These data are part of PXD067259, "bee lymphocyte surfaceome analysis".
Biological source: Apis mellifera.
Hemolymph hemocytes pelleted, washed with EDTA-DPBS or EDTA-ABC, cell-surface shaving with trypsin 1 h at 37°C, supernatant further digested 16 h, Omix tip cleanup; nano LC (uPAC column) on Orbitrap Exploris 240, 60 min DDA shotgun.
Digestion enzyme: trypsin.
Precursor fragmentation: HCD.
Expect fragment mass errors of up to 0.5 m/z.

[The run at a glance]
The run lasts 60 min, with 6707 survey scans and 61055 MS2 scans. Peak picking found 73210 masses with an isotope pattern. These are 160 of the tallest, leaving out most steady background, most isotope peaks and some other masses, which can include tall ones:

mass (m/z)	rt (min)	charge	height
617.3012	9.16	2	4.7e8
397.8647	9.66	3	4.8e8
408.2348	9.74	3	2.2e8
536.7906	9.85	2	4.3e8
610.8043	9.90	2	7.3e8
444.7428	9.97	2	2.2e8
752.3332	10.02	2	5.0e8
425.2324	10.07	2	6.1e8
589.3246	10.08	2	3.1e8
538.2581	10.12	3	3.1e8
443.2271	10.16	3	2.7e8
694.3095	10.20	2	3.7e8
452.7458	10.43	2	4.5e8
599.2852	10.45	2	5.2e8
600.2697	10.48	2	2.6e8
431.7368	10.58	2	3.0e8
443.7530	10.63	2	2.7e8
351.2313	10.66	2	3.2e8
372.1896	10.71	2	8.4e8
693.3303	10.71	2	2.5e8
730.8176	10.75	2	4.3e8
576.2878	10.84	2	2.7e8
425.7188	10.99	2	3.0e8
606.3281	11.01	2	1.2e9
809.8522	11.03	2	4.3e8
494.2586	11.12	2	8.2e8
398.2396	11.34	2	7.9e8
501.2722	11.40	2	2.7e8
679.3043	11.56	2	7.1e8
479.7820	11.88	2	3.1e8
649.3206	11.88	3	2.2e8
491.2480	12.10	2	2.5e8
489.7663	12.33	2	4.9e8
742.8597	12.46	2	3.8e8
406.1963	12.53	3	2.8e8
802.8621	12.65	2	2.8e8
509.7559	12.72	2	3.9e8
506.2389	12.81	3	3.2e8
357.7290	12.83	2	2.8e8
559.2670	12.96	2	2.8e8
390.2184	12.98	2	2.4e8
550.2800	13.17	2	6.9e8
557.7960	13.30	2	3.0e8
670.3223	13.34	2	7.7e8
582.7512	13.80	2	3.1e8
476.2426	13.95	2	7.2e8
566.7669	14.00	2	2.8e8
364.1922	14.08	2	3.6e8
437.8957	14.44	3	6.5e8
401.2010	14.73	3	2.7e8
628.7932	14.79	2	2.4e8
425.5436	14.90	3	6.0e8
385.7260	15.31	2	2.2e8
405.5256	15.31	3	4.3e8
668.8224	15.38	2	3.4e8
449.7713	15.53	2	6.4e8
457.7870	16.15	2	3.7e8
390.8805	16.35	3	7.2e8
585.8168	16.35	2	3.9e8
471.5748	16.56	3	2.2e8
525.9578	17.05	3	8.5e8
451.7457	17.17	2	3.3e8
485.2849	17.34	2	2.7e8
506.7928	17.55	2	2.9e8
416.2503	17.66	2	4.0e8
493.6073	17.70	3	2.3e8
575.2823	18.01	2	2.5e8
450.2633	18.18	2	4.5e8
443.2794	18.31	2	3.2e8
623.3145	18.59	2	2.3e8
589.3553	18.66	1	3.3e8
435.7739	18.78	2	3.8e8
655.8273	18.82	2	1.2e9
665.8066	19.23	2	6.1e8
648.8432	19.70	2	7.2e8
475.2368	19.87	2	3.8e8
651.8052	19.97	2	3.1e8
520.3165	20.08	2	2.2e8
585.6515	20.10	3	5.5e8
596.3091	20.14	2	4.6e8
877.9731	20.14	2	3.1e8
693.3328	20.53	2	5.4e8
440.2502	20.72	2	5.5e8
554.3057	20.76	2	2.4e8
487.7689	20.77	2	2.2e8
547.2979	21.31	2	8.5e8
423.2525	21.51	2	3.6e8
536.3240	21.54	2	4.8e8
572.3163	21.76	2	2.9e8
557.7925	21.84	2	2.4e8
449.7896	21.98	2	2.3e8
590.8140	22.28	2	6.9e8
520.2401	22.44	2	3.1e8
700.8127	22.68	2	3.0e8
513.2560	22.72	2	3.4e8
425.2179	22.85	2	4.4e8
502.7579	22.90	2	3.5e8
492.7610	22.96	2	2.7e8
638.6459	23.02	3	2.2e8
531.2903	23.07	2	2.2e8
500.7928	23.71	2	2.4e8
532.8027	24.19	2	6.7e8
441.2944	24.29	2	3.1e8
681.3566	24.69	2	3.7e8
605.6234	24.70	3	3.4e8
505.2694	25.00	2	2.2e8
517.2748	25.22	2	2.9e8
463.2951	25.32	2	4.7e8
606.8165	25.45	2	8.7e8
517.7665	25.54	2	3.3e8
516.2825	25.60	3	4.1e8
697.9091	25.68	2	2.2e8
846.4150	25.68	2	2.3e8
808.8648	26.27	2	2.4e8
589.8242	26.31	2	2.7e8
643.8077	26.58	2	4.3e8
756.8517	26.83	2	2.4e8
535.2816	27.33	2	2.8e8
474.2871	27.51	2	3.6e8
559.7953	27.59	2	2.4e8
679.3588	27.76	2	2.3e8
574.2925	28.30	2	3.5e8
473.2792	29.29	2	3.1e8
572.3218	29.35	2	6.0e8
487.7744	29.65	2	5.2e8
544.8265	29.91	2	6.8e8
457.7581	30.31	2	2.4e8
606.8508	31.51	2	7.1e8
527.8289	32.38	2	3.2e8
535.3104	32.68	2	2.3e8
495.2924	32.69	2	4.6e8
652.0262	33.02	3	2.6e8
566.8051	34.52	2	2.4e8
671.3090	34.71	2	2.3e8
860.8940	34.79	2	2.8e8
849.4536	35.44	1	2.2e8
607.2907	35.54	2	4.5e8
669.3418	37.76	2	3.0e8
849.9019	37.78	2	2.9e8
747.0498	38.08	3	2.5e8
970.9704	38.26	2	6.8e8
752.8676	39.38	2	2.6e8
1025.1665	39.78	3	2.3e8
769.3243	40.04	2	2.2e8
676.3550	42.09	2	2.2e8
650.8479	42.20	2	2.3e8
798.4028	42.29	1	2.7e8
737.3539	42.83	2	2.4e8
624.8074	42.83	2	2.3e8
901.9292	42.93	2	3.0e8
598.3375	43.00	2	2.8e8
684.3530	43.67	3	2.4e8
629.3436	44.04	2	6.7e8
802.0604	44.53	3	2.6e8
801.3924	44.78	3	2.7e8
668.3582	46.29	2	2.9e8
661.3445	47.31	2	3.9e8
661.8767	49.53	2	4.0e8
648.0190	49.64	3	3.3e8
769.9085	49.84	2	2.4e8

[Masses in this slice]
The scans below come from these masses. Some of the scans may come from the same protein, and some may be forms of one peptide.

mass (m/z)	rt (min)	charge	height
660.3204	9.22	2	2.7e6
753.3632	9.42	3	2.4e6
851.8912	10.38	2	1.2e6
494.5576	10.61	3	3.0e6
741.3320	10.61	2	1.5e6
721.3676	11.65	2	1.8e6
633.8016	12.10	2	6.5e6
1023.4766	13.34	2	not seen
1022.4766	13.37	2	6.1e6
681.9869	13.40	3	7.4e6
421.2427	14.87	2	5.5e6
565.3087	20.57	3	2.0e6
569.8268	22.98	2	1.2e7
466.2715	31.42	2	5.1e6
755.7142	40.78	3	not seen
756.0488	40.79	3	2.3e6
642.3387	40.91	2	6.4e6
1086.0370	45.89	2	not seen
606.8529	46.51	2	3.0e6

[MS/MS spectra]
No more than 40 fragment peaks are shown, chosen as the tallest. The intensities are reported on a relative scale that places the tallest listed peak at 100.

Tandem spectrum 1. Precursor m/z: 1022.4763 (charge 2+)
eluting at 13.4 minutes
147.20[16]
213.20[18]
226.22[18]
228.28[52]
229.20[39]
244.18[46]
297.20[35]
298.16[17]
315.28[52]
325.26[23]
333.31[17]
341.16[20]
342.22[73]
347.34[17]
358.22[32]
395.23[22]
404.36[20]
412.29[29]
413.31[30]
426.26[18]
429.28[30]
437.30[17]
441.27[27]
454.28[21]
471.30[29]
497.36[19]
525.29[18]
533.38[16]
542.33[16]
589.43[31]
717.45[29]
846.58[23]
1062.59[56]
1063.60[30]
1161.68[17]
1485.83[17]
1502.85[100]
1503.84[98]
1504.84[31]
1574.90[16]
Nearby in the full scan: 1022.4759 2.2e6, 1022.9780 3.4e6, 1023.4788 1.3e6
Putative peptide: LNNEAPDEVSEEQNQTVK [99%]
Source protein: Translocation protein SEC63 homolog (412505, A0A7M7R7T9)
Fragment annotation:
1502.85	y13
1503.84	y13 13C
342.22	b3
1062.59	y9
228.28	b2 or y2-H2O
589.43	y5
1063.60	y9 13C
717.45	y6
471.30	b4
846.58	y7
325.26	b3-NH3
454.28	b4-NH3
525.29	b5-NH3
1485.83	y13-NH3
1161.68	y10
347.34	y3
147.20	y1
542.33	b5

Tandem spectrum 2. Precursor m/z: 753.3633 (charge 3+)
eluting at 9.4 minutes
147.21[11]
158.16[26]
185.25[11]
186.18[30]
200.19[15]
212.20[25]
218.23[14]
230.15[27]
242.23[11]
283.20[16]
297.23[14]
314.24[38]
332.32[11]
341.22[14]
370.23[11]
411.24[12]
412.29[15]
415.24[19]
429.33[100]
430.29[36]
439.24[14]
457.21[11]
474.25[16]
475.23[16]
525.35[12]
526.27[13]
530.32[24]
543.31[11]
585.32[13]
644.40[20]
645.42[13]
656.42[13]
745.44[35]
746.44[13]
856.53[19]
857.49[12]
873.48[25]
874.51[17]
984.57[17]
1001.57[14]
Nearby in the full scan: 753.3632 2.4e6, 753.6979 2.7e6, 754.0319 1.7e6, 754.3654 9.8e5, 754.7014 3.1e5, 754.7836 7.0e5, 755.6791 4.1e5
Putative peptide: NAQTQLQSSNNAQQTNTPNAK [99%]
Source protein: Translocation protein SEC63 homolog (412505, A0A7M7R7T9)
Fragment annotation:
429.33	y4
314.24	b3
430.29	y4 13C
745.44	y7
186.18	b2
158.16	a2
873.48	y8
530.32	y5
644.40	y6
415.24	b4
874.51	y8 13C
984.57	y9-NH3
200.19	y2-H2O
412.29	y4-NH3
218.23	y2
297.23	b3-NH3
1001.57	y9
746.44	y7 13C
526.27	b5-NH3
656.42	b6
525.35	b5-H2O
543.31	b5
147.21	y1
332.32	y3

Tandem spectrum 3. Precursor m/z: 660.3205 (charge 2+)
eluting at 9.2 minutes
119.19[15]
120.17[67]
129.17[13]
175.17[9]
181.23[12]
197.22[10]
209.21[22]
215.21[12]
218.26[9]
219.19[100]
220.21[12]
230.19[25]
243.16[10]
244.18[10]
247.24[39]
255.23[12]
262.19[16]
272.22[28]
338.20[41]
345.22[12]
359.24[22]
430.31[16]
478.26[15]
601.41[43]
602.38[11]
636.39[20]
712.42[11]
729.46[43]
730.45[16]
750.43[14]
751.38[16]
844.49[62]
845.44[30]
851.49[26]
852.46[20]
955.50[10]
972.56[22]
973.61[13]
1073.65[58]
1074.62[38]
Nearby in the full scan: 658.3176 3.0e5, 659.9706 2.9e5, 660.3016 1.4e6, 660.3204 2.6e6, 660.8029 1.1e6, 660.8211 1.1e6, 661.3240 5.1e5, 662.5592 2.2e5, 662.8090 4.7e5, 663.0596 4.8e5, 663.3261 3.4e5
Putative peptide: FVTQDQGNASPR [99%]
Source protein: Protein transport protein Sec24C (LOC409439, A0A7M7MSD0)
Fragment annotation:
219.19	a2
844.49	y8
1073.65	y10
729.46	y7
601.41	y6
247.24	b2
1074.62	y10 13C
845.44	y8 13C
272.22	y2
359.24	y3
972.56	y9
730.45	y7 13C
430.31	y4
973.61	y9 13C
255.23	y2-NH3
712.42	y7-NH3
602.38	y6 13C
955.50	y9-NH3
175.17	y1

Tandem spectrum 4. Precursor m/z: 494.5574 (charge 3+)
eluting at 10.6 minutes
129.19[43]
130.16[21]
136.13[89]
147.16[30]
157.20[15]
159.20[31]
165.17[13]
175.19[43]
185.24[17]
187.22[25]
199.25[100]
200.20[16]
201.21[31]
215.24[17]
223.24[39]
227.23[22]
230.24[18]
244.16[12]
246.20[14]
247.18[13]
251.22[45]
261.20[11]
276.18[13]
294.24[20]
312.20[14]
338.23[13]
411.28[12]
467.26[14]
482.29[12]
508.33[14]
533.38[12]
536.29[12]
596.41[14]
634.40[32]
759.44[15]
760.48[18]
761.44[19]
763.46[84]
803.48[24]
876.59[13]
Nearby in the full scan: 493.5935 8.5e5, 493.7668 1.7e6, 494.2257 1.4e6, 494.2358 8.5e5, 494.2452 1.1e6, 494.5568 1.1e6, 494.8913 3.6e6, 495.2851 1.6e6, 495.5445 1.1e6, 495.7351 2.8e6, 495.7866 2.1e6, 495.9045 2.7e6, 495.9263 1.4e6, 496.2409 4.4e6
Putative peptide: HLSESQYEDVM(+15.99)K [99%]
Source protein: Translocation protein SEC63 homolog (412505, A0A7M7R7T9)
Fragment annotation:
136.13	imm Y
251.22	b2
129.19	y1-H2O
223.24	a2
147.16	y1
294.24	y2
508.33	y4 or y8++
467.26	b4
338.23	b3
276.18	y2-H2O
536.29	b5-H2O or b9-H2O++

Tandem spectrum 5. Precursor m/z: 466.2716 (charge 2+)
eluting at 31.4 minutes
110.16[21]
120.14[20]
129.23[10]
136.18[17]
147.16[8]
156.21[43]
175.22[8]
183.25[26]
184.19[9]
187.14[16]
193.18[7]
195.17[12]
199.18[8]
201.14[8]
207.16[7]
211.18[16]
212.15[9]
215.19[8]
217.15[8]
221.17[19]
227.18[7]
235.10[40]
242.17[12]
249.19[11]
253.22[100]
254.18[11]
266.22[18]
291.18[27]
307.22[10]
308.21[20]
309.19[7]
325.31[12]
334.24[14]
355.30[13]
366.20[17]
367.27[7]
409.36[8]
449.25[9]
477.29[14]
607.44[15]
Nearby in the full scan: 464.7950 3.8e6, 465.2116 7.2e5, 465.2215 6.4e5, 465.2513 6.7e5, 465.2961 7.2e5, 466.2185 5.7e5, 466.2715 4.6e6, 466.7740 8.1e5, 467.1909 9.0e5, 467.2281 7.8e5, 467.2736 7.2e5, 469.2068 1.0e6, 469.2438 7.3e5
Putative peptide: NPLLQLPH [99%]
Source protein: Translocation protein SEC63 homolog (412505, A0A7M7R7T9)
Fragment annotation:
253.22	y2
156.21	y1
235.10	y2-H2O
110.16	imm H
308.21	b3-NH3
366.20	y3
607.44	y5
477.29	y4-NH3
325.31	b3
195.17	b2-NH3
307.22	b3-H2O
409.36	y7++

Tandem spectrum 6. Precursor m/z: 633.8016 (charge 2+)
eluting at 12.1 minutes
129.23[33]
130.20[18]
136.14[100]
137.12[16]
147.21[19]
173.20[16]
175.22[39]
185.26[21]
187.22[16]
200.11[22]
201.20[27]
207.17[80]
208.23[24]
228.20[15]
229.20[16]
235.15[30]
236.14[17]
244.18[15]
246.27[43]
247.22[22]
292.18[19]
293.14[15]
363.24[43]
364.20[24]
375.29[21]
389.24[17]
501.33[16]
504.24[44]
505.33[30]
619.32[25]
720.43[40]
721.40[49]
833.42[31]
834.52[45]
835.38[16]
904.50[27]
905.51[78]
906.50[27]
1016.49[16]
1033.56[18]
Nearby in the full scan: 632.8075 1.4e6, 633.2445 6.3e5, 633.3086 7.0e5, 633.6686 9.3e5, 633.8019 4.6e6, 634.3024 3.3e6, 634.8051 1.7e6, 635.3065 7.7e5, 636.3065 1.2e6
Putative peptide: AYQALTDEEAR [99%]
Source protein: Translocation protein SEC63 homolog (412505, A0A7M7R7T9)
Fragment annotation:
136.14	imm Y
207.17	a2
504.24	y4
246.27	y2
363.24	b3
720.43	y6
175.22	y1
833.42	y7
235.15	b2
904.50	y8
619.32	y5
375.29	y3
229.20	y2-NH3
228.20	y2-H2O

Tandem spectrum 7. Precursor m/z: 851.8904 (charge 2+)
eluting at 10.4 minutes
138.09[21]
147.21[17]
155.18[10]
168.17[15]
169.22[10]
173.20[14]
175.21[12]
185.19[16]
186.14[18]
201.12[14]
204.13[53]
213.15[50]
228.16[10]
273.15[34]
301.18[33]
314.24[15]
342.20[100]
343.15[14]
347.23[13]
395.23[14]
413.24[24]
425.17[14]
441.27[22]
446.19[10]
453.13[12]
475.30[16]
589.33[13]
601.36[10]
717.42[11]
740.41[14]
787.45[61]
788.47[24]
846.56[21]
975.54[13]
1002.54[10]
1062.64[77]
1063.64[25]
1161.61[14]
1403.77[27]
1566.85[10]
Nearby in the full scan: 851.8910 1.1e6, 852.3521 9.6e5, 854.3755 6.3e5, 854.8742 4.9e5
Against scan 1, this peptide measures about 341.17 Da lighter. Recurring here: scan 1's y1, y3, y5, y6, y7, y9 and y10. Moved by the same mass: scan 1's b5 to 201.12 (b2 here).
Putative peptide: EAPDEVSEEQNQTVK [99%]
Source protein: Translocation protein SEC63 homolog (412505, A0A7M7R7T9)
Fragment annotation:
1062.64	y9
787.45	y14++
1063.64	y9 13C
413.24	b4
846.56	y7
147.21	y1
475.30	y4
395.23	b4-H2O
1161.61	y10
173.20	a2
201.12	b2
347.23	y3
975.54	y8
589.33	y5
717.42	y6
228.16	y2-H2O

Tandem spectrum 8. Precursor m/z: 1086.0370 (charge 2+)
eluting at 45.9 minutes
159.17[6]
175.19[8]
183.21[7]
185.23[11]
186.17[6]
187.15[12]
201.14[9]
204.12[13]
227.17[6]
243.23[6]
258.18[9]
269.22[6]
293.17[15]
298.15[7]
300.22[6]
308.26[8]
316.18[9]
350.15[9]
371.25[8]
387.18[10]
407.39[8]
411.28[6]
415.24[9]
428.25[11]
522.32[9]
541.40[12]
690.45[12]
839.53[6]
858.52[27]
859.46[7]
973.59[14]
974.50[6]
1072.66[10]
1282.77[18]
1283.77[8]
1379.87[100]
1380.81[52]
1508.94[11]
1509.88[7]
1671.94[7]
Putative peptide: IAEGEYEPPIVDMGEIGPVR [99%]
Source protein: Protein transport protein Sec24C (LOC409439, A0A7M7MSD0)
Fragment annotation:
1379.87	y13
1380.81	y13 13C
858.52	y8
1282.77	y12
973.59	y9
690.45	y13++
541.40	y5
1508.94	y14
428.25	y4
185.23	b2
1072.66	y10
175.19	y1
1283.77	y12 13C
859.46	y8 13C
1671.94	y15
1509.88	y14 13C
411.28	y4-NH3
974.50	y9 13C

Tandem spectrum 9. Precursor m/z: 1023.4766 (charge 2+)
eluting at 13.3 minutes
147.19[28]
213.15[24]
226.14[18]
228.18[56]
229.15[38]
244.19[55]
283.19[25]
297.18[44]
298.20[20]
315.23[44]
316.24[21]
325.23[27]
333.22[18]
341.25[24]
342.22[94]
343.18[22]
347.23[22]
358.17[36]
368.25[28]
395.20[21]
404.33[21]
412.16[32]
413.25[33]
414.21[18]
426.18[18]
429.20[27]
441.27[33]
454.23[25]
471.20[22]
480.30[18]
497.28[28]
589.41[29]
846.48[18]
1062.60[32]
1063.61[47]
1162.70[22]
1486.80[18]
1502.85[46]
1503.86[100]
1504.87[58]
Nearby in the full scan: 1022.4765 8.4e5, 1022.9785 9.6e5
Putative peptide: LNNEAPDEVSEEQNQTVK isolated at M+2 [95%]
Source protein: Translocation protein SEC63 homolog (412505, A0A7M7R7T9)
Fragment annotation:
342.22	b3
228.18	b2
1502.85	y13
1062.60	y9
589.41	y5
147.19	y1
325.23	b3-NH3
454.23	b4-NH3
471.20	b4
347.23	y3
846.48	y7

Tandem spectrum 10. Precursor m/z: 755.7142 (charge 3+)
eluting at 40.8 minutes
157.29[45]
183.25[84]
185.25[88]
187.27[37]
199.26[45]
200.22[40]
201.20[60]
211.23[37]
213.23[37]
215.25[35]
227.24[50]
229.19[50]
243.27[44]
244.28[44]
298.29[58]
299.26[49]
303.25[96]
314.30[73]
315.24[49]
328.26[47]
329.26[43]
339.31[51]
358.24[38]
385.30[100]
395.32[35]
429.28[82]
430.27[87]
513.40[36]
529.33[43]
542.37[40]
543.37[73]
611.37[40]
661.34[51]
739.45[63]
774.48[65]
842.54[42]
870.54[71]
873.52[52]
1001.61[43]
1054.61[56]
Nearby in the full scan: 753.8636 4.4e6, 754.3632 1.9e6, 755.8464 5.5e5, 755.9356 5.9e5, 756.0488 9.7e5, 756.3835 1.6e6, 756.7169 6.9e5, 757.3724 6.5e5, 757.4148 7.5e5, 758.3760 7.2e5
Putative peptide: RLDPEQMPSPIQVIQDDQR [99%]
Source protein: Protein transport protein Sec24C (LOC409439, A0A7M7MSD0)
Fragment annotation:
385.30	b3
303.25	y2
870.54	b7
774.48	y6
739.45	b6
1054.61	b9
873.52	y7
661.34	y5
1001.61	y8
611.37	b5

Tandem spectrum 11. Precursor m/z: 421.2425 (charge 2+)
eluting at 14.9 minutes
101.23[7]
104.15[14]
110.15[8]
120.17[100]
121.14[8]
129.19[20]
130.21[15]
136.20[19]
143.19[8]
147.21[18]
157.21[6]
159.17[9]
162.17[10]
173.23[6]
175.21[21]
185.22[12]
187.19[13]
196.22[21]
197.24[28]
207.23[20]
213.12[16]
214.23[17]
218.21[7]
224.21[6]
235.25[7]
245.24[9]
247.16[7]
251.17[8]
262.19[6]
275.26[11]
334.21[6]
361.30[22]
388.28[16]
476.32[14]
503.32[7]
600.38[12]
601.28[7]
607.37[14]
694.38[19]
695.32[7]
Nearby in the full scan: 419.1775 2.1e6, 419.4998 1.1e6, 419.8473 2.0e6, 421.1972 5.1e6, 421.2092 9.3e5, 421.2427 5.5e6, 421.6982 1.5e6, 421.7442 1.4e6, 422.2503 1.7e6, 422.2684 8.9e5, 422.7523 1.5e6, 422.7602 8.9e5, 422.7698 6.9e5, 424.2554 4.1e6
Putative peptide: AAVPDAVAK [80%] / QLPDLGAK [10%]
Source protein: Sodium/potassium-transporting ATPase subunit alpha (LOC411083, A0A7M7IHQ2), if the peptide is right
Fragment annotation (top candidate):
129.19	y1-H2O
147.21	y1
214.23	a3
388.28	y4
600.38	y6
143.19	b2
218.21	y2
503.32	y5
224.21	b3-H2O

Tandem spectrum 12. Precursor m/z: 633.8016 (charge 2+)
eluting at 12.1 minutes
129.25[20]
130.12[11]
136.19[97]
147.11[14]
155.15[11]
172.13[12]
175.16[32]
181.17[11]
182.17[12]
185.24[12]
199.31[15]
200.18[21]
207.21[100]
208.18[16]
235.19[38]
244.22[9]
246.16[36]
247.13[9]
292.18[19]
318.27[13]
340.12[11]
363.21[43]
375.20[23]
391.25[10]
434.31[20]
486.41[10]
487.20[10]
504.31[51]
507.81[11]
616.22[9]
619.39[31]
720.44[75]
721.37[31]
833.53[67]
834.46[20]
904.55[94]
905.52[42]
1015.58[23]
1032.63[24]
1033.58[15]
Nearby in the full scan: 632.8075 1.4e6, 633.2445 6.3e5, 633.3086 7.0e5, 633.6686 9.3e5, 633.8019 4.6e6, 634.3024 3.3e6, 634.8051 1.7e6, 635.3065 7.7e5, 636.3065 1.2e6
Same precursor as scan 6 and at about the same time. Shared peaks include that scan's y1, y2, y3, y4, y5, y6, y7 and y8.
Putative peptide: AYQALTDEEAR [99%]
Source protein: Translocation protein SEC63 homolog (412505, A0A7M7R7T9)
Fragment annotation:
207.21	a2
136.19	imm Y
904.55	y8
720.44	y6
833.53	y7
504.31	y4
363.21	b3
905.52	y8 13C
235.19	b2
246.16	y2
175.16	y1
619.39	y5
721.37	y6 13C
1032.63	y9
1015.58	y9-NH3
375.20	y3
834.46	y7 13C
434.31	b4
1033.58	y9 13C
507.81	y9-H2O++
486.41	y4-H2O

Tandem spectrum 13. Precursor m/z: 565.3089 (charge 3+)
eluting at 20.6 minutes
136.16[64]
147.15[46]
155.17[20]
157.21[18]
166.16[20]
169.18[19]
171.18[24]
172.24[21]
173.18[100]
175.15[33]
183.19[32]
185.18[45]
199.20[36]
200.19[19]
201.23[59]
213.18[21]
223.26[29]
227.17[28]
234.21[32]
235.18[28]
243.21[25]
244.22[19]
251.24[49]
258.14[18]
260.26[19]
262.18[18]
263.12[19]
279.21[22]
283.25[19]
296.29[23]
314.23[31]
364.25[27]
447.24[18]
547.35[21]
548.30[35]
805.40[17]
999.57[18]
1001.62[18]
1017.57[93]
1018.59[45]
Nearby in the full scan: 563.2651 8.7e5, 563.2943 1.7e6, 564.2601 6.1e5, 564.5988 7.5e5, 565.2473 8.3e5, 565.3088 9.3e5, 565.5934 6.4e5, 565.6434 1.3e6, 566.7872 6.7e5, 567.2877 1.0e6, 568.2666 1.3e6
Putative peptide: LSLILHPDKETGNEK [99%]
Source protein: Translocation protein SEC63 homolog (412505, A0A7M7R7T9)
Fragment annotation:
173.18	a2
1017.57	y9 or b9
201.23	b2
147.15	y1
548.30	y5
183.19	b2-H2O
314.23	b3
296.29	b3-H2O
999.57	b9-H2O or y9-H2O
447.24	y4
258.14	y2-H2O
805.40	y7

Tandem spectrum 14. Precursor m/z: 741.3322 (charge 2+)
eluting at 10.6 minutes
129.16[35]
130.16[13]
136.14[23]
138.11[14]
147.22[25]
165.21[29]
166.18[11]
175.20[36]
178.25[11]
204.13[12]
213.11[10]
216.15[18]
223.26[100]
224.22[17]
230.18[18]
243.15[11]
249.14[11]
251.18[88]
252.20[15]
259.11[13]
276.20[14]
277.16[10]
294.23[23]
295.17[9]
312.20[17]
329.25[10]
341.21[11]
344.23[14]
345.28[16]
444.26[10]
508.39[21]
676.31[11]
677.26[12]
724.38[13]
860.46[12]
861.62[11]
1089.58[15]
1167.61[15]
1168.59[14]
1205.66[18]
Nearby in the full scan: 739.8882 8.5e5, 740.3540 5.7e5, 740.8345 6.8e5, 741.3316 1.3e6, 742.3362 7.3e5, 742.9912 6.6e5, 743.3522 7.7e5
Same neutral mass as scan 4, at another charge and at about the same time. The peaks in common include that scan's b2, y1 and y2.
Putative peptide: HLSESQYEDVM(+15.99)K [99%]
Source protein: Translocation protein SEC63 homolog (412505, A0A7M7R7T9)
Fragment annotation:
223.26	a2
251.18	b2
129.16	y1-H2O
147.22	y1
294.23	y2
136.14	imm Y
508.39	y4
1089.58	b9
276.20	y2-H2O

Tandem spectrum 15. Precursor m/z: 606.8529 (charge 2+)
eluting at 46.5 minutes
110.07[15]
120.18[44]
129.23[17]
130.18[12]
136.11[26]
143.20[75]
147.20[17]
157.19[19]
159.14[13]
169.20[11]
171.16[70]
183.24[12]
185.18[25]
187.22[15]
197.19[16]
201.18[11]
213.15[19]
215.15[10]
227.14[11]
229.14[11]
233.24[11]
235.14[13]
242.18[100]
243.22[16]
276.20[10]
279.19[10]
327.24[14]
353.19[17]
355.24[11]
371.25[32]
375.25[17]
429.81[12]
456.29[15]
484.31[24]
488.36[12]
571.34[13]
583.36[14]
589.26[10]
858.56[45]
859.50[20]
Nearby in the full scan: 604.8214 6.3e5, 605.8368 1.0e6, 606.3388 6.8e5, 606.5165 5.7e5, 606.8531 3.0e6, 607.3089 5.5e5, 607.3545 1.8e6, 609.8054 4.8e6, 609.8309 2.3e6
Putative peptide: GIALPSWIVEK [99%]
Source protein: Translocation protein SEC63 homolog (412505, A0A7M7R7T9)
Fragment annotation:
242.18	b3
143.20	a2
171.16	b2
858.56	y7
859.50	y7 13C
147.20	y1
375.25	y3
129.23	y1-H2O
327.24	a4
159.14	imm W
488.36	y4
429.81	y7++
355.24	b4
276.20	y2

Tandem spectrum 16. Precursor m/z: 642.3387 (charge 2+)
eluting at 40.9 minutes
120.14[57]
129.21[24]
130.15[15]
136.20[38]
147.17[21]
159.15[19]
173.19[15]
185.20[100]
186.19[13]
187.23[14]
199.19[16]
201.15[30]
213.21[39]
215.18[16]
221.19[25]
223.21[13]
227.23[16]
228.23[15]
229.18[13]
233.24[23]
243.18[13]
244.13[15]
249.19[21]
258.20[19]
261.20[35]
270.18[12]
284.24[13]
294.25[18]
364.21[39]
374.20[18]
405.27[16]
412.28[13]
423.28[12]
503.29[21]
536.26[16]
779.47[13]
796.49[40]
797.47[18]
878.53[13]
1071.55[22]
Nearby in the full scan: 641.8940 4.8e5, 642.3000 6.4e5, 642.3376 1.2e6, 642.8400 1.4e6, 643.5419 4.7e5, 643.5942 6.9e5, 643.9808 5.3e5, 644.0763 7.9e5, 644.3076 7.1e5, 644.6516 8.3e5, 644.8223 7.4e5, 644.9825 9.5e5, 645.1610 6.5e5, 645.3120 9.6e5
Putative peptide: VLGSMPYIEFK [99%]
Source protein: Translocation protein SEC63 homolog (412505, A0A7M7R7T9)
Fragment annotation:
185.20	a2
120.14	imm F
796.49	y6
213.21	b2
136.20	imm Y
129.21	y1-H2O
1071.55	y9
147.17	y1
294.25	y2
797.47	y6 13C
536.26	y4
405.27	y3-H2O
779.47	y6-NH3
423.28	y3
270.18	b3

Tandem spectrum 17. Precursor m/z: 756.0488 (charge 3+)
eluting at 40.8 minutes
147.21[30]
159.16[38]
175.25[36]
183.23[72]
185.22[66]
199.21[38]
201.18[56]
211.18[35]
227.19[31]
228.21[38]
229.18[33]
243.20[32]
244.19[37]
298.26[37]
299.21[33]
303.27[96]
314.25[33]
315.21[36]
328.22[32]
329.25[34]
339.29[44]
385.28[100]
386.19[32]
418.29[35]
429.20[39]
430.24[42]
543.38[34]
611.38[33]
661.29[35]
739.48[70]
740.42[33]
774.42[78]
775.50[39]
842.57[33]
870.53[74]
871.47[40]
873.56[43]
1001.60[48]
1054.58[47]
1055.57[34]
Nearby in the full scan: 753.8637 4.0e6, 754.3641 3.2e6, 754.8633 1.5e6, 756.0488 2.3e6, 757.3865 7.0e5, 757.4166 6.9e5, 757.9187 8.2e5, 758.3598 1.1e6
Putative peptide: RLDPEQMPSPIQVIQDDQR isolated at M+1 [99%]
Source protein: Protein transport protein Sec24C (LOC409439, A0A7M7MSD0)
Fragment annotation:
385.28	b3
303.27	y2
774.42	y6
870.53	b7
739.48	b6
1001.60	y8
1054.58	b9
873.56	y7
871.47	b7 13C
775.50	y6 13C
175.25	y1
661.29	y5
418.29	y3
1055.57	b9 13C
740.42	b6 13C
611.38	b5
386.19	b3 13C

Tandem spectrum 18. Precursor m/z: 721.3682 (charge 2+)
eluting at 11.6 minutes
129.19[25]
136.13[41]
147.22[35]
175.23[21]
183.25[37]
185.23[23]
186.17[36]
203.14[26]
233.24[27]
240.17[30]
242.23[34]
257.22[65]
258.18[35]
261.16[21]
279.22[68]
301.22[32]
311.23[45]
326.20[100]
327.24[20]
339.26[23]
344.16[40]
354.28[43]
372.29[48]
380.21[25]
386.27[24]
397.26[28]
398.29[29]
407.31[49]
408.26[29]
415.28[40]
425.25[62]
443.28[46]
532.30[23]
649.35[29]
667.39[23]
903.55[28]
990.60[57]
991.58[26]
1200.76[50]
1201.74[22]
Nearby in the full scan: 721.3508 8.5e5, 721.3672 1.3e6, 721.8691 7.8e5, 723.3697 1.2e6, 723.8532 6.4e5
Putative peptide: SGPPISGTNVQEQK [99%]
Source protein: Protein transport protein Sec24C (LOC409439, A0A7M7MSD0)
Fragment annotation:
257.22	y2-H2O
990.60	y9
1200.76	y11
311.23	a4
147.22	y1
242.23	b3
649.35	y12++
903.55	y8
991.58	y9 13C
129.19	y1-H2O
386.27	y3-H2O
339.26	b4
532.30	y4
1201.74	y11 13C

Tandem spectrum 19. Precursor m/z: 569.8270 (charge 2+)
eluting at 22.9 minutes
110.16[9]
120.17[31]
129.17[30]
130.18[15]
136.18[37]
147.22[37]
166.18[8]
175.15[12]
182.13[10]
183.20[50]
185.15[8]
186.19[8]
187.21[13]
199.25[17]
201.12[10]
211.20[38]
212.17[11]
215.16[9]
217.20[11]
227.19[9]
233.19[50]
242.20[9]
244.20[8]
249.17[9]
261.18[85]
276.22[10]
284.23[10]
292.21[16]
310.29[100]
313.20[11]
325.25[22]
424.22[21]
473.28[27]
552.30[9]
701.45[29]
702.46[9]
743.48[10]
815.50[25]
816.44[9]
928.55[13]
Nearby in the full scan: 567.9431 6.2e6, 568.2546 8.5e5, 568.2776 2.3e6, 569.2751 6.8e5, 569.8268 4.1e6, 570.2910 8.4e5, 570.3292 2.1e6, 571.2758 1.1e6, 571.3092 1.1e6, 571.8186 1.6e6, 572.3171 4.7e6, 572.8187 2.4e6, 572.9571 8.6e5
Putative peptide: IPLNPNTLEK [99%]
Source protein: Translocation protein SEC63 homolog (412505, A0A7M7R7T9)
Fragment annotation:
183.20	a2
211.20	b2
147.22	y1
129.17	y1-H2O
701.45	y6
473.28	y4-NH3
815.50	y7
928.55	y8
276.22	y2
816.44	y7 13C
702.46	y6 13C

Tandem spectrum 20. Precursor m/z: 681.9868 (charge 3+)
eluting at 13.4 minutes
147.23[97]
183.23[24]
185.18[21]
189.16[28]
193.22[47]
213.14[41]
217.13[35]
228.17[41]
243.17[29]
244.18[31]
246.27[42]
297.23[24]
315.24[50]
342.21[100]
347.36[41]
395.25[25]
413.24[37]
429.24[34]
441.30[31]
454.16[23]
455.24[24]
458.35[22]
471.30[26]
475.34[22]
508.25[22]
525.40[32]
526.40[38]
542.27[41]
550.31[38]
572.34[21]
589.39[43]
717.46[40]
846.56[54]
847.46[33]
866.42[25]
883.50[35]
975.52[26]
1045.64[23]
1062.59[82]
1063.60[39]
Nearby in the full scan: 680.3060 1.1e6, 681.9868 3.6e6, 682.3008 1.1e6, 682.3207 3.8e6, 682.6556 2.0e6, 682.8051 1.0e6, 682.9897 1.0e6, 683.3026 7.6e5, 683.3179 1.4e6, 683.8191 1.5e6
Same neutral mass as scan 1, in a different charge state and at about the same time. Shared peaks include scan 1's b4, b5, y1, y3, y5, y6, y7 and y9.
Putative peptide: LNNEAPDEVSEEQNQTVK [99%]
Source protein: Translocation protein SEC63 homolog (412505, A0A7M7R7T9)
Fragment annotation:
342.21	b3
147.23	y1
1062.59	y9
846.56	y7
589.39	y5
246.27	y2
228.17	b2
542.27	b5
347.36	y3
717.46	y6
1063.60	y9 13C
526.40	b10-H2O++
883.50	b8
847.46	y7 13C
975.52	y8
471.30	b4
866.42	b8-NH3
1045.64	y9-NH3
458.35	y4-NH3
475.34	y4
572.34	y5-NH3 or y10-H2O++

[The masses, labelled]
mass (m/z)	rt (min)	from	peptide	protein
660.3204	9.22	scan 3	FVTQDQGNASPR	Protein transport protein Sec24C (A0A7M7MSD0)
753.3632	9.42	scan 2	NAQTQLQSSNNAQQTNTPNAK	Translocation protein SEC63 homolog (A0A7M7R7T9)
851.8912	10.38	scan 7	EAPDEVSEEQNQTVK	Translocation protein SEC63 homolog (A0A7M7R7T9)
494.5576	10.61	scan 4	HLSESQYEDVM(+15.99)K	Translocation protein SEC63 homolog (A0A7M7R7T9)
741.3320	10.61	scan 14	HLSESQYEDVM(+15.99)K	Translocation protein SEC63 homolog (A0A7M7R7T9)
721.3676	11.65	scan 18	SGPPISGTNVQEQK	Protein transport protein Sec24C (A0A7M7MSD0)
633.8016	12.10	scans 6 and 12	AYQALTDEEAR	Translocation protein SEC63 homolog (A0A7M7R7T9)
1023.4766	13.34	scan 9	LNNEAPDEVSEEQNQTVK isolated at M+2	Translocation protein SEC63 homolog (A0A7M7R7T9)
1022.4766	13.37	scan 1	LNNEAPDEVSEEQNQTVK	Translocation protein SEC63 homolog (A0A7M7R7T9)
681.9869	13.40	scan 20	LNNEAPDEVSEEQNQTVK	Translocation protein SEC63 homolog (A0A7M7R7T9)
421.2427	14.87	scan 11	AAVPDAVAK (uncertain)	Sodium/potassium-transporting ATPase subunit alpha (A0A7M7IHQ2), if the peptide is right
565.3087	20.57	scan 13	LSLILHPDKETGNEK	Translocation protein SEC63 homolog (A0A7M7R7T9)
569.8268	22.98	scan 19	IPLNPNTLEK	Translocation protein SEC63 homolog (A0A7M7R7T9)
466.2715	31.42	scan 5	NPLLQLPH	Translocation protein SEC63 homolog (A0A7M7R7T9)
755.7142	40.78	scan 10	RLDPEQMPSPIQVIQDDQR	Protein transport protein Sec24C (A0A7M7MSD0)
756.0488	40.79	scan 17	RLDPEQMPSPIQVIQDDQR isolated at M+1	Protein transport protein Sec24C (A0A7M7MSD0)
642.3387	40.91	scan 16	VLGSMPYIEFK	Translocation protein SEC63 homolog (A0A7M7R7T9)
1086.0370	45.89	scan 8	IAEGEYEPPIVDMGEIGPVR	Protein transport protein Sec24C (A0A7M7MSD0)
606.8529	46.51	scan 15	GIALPSWIVEK	Translocation protein SEC63 homolog (A0A7M7R7T9)

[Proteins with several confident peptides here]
- Scans 1, 2, 4, 5, 6, 7, 9, 12, 13, 14, 15, 16, 19 and 20: 10 peptides of Translocation protein SEC63 homolog (412505, A0A7M7R7T9). These scans cover residues 128-142, 150-160, 178-188, 318-327, 387-394, 430-452, 503-520 and 548-568 of its 761 residues.
- Scans 3, 8, 10, 17 and 18: 4 peptides of Protein transport protein Sec24C (LOC409439, A0A7M7MSD0). These scans cover residues 176-189, 524-542, 564-575 and 608-627 of its 1298 residues.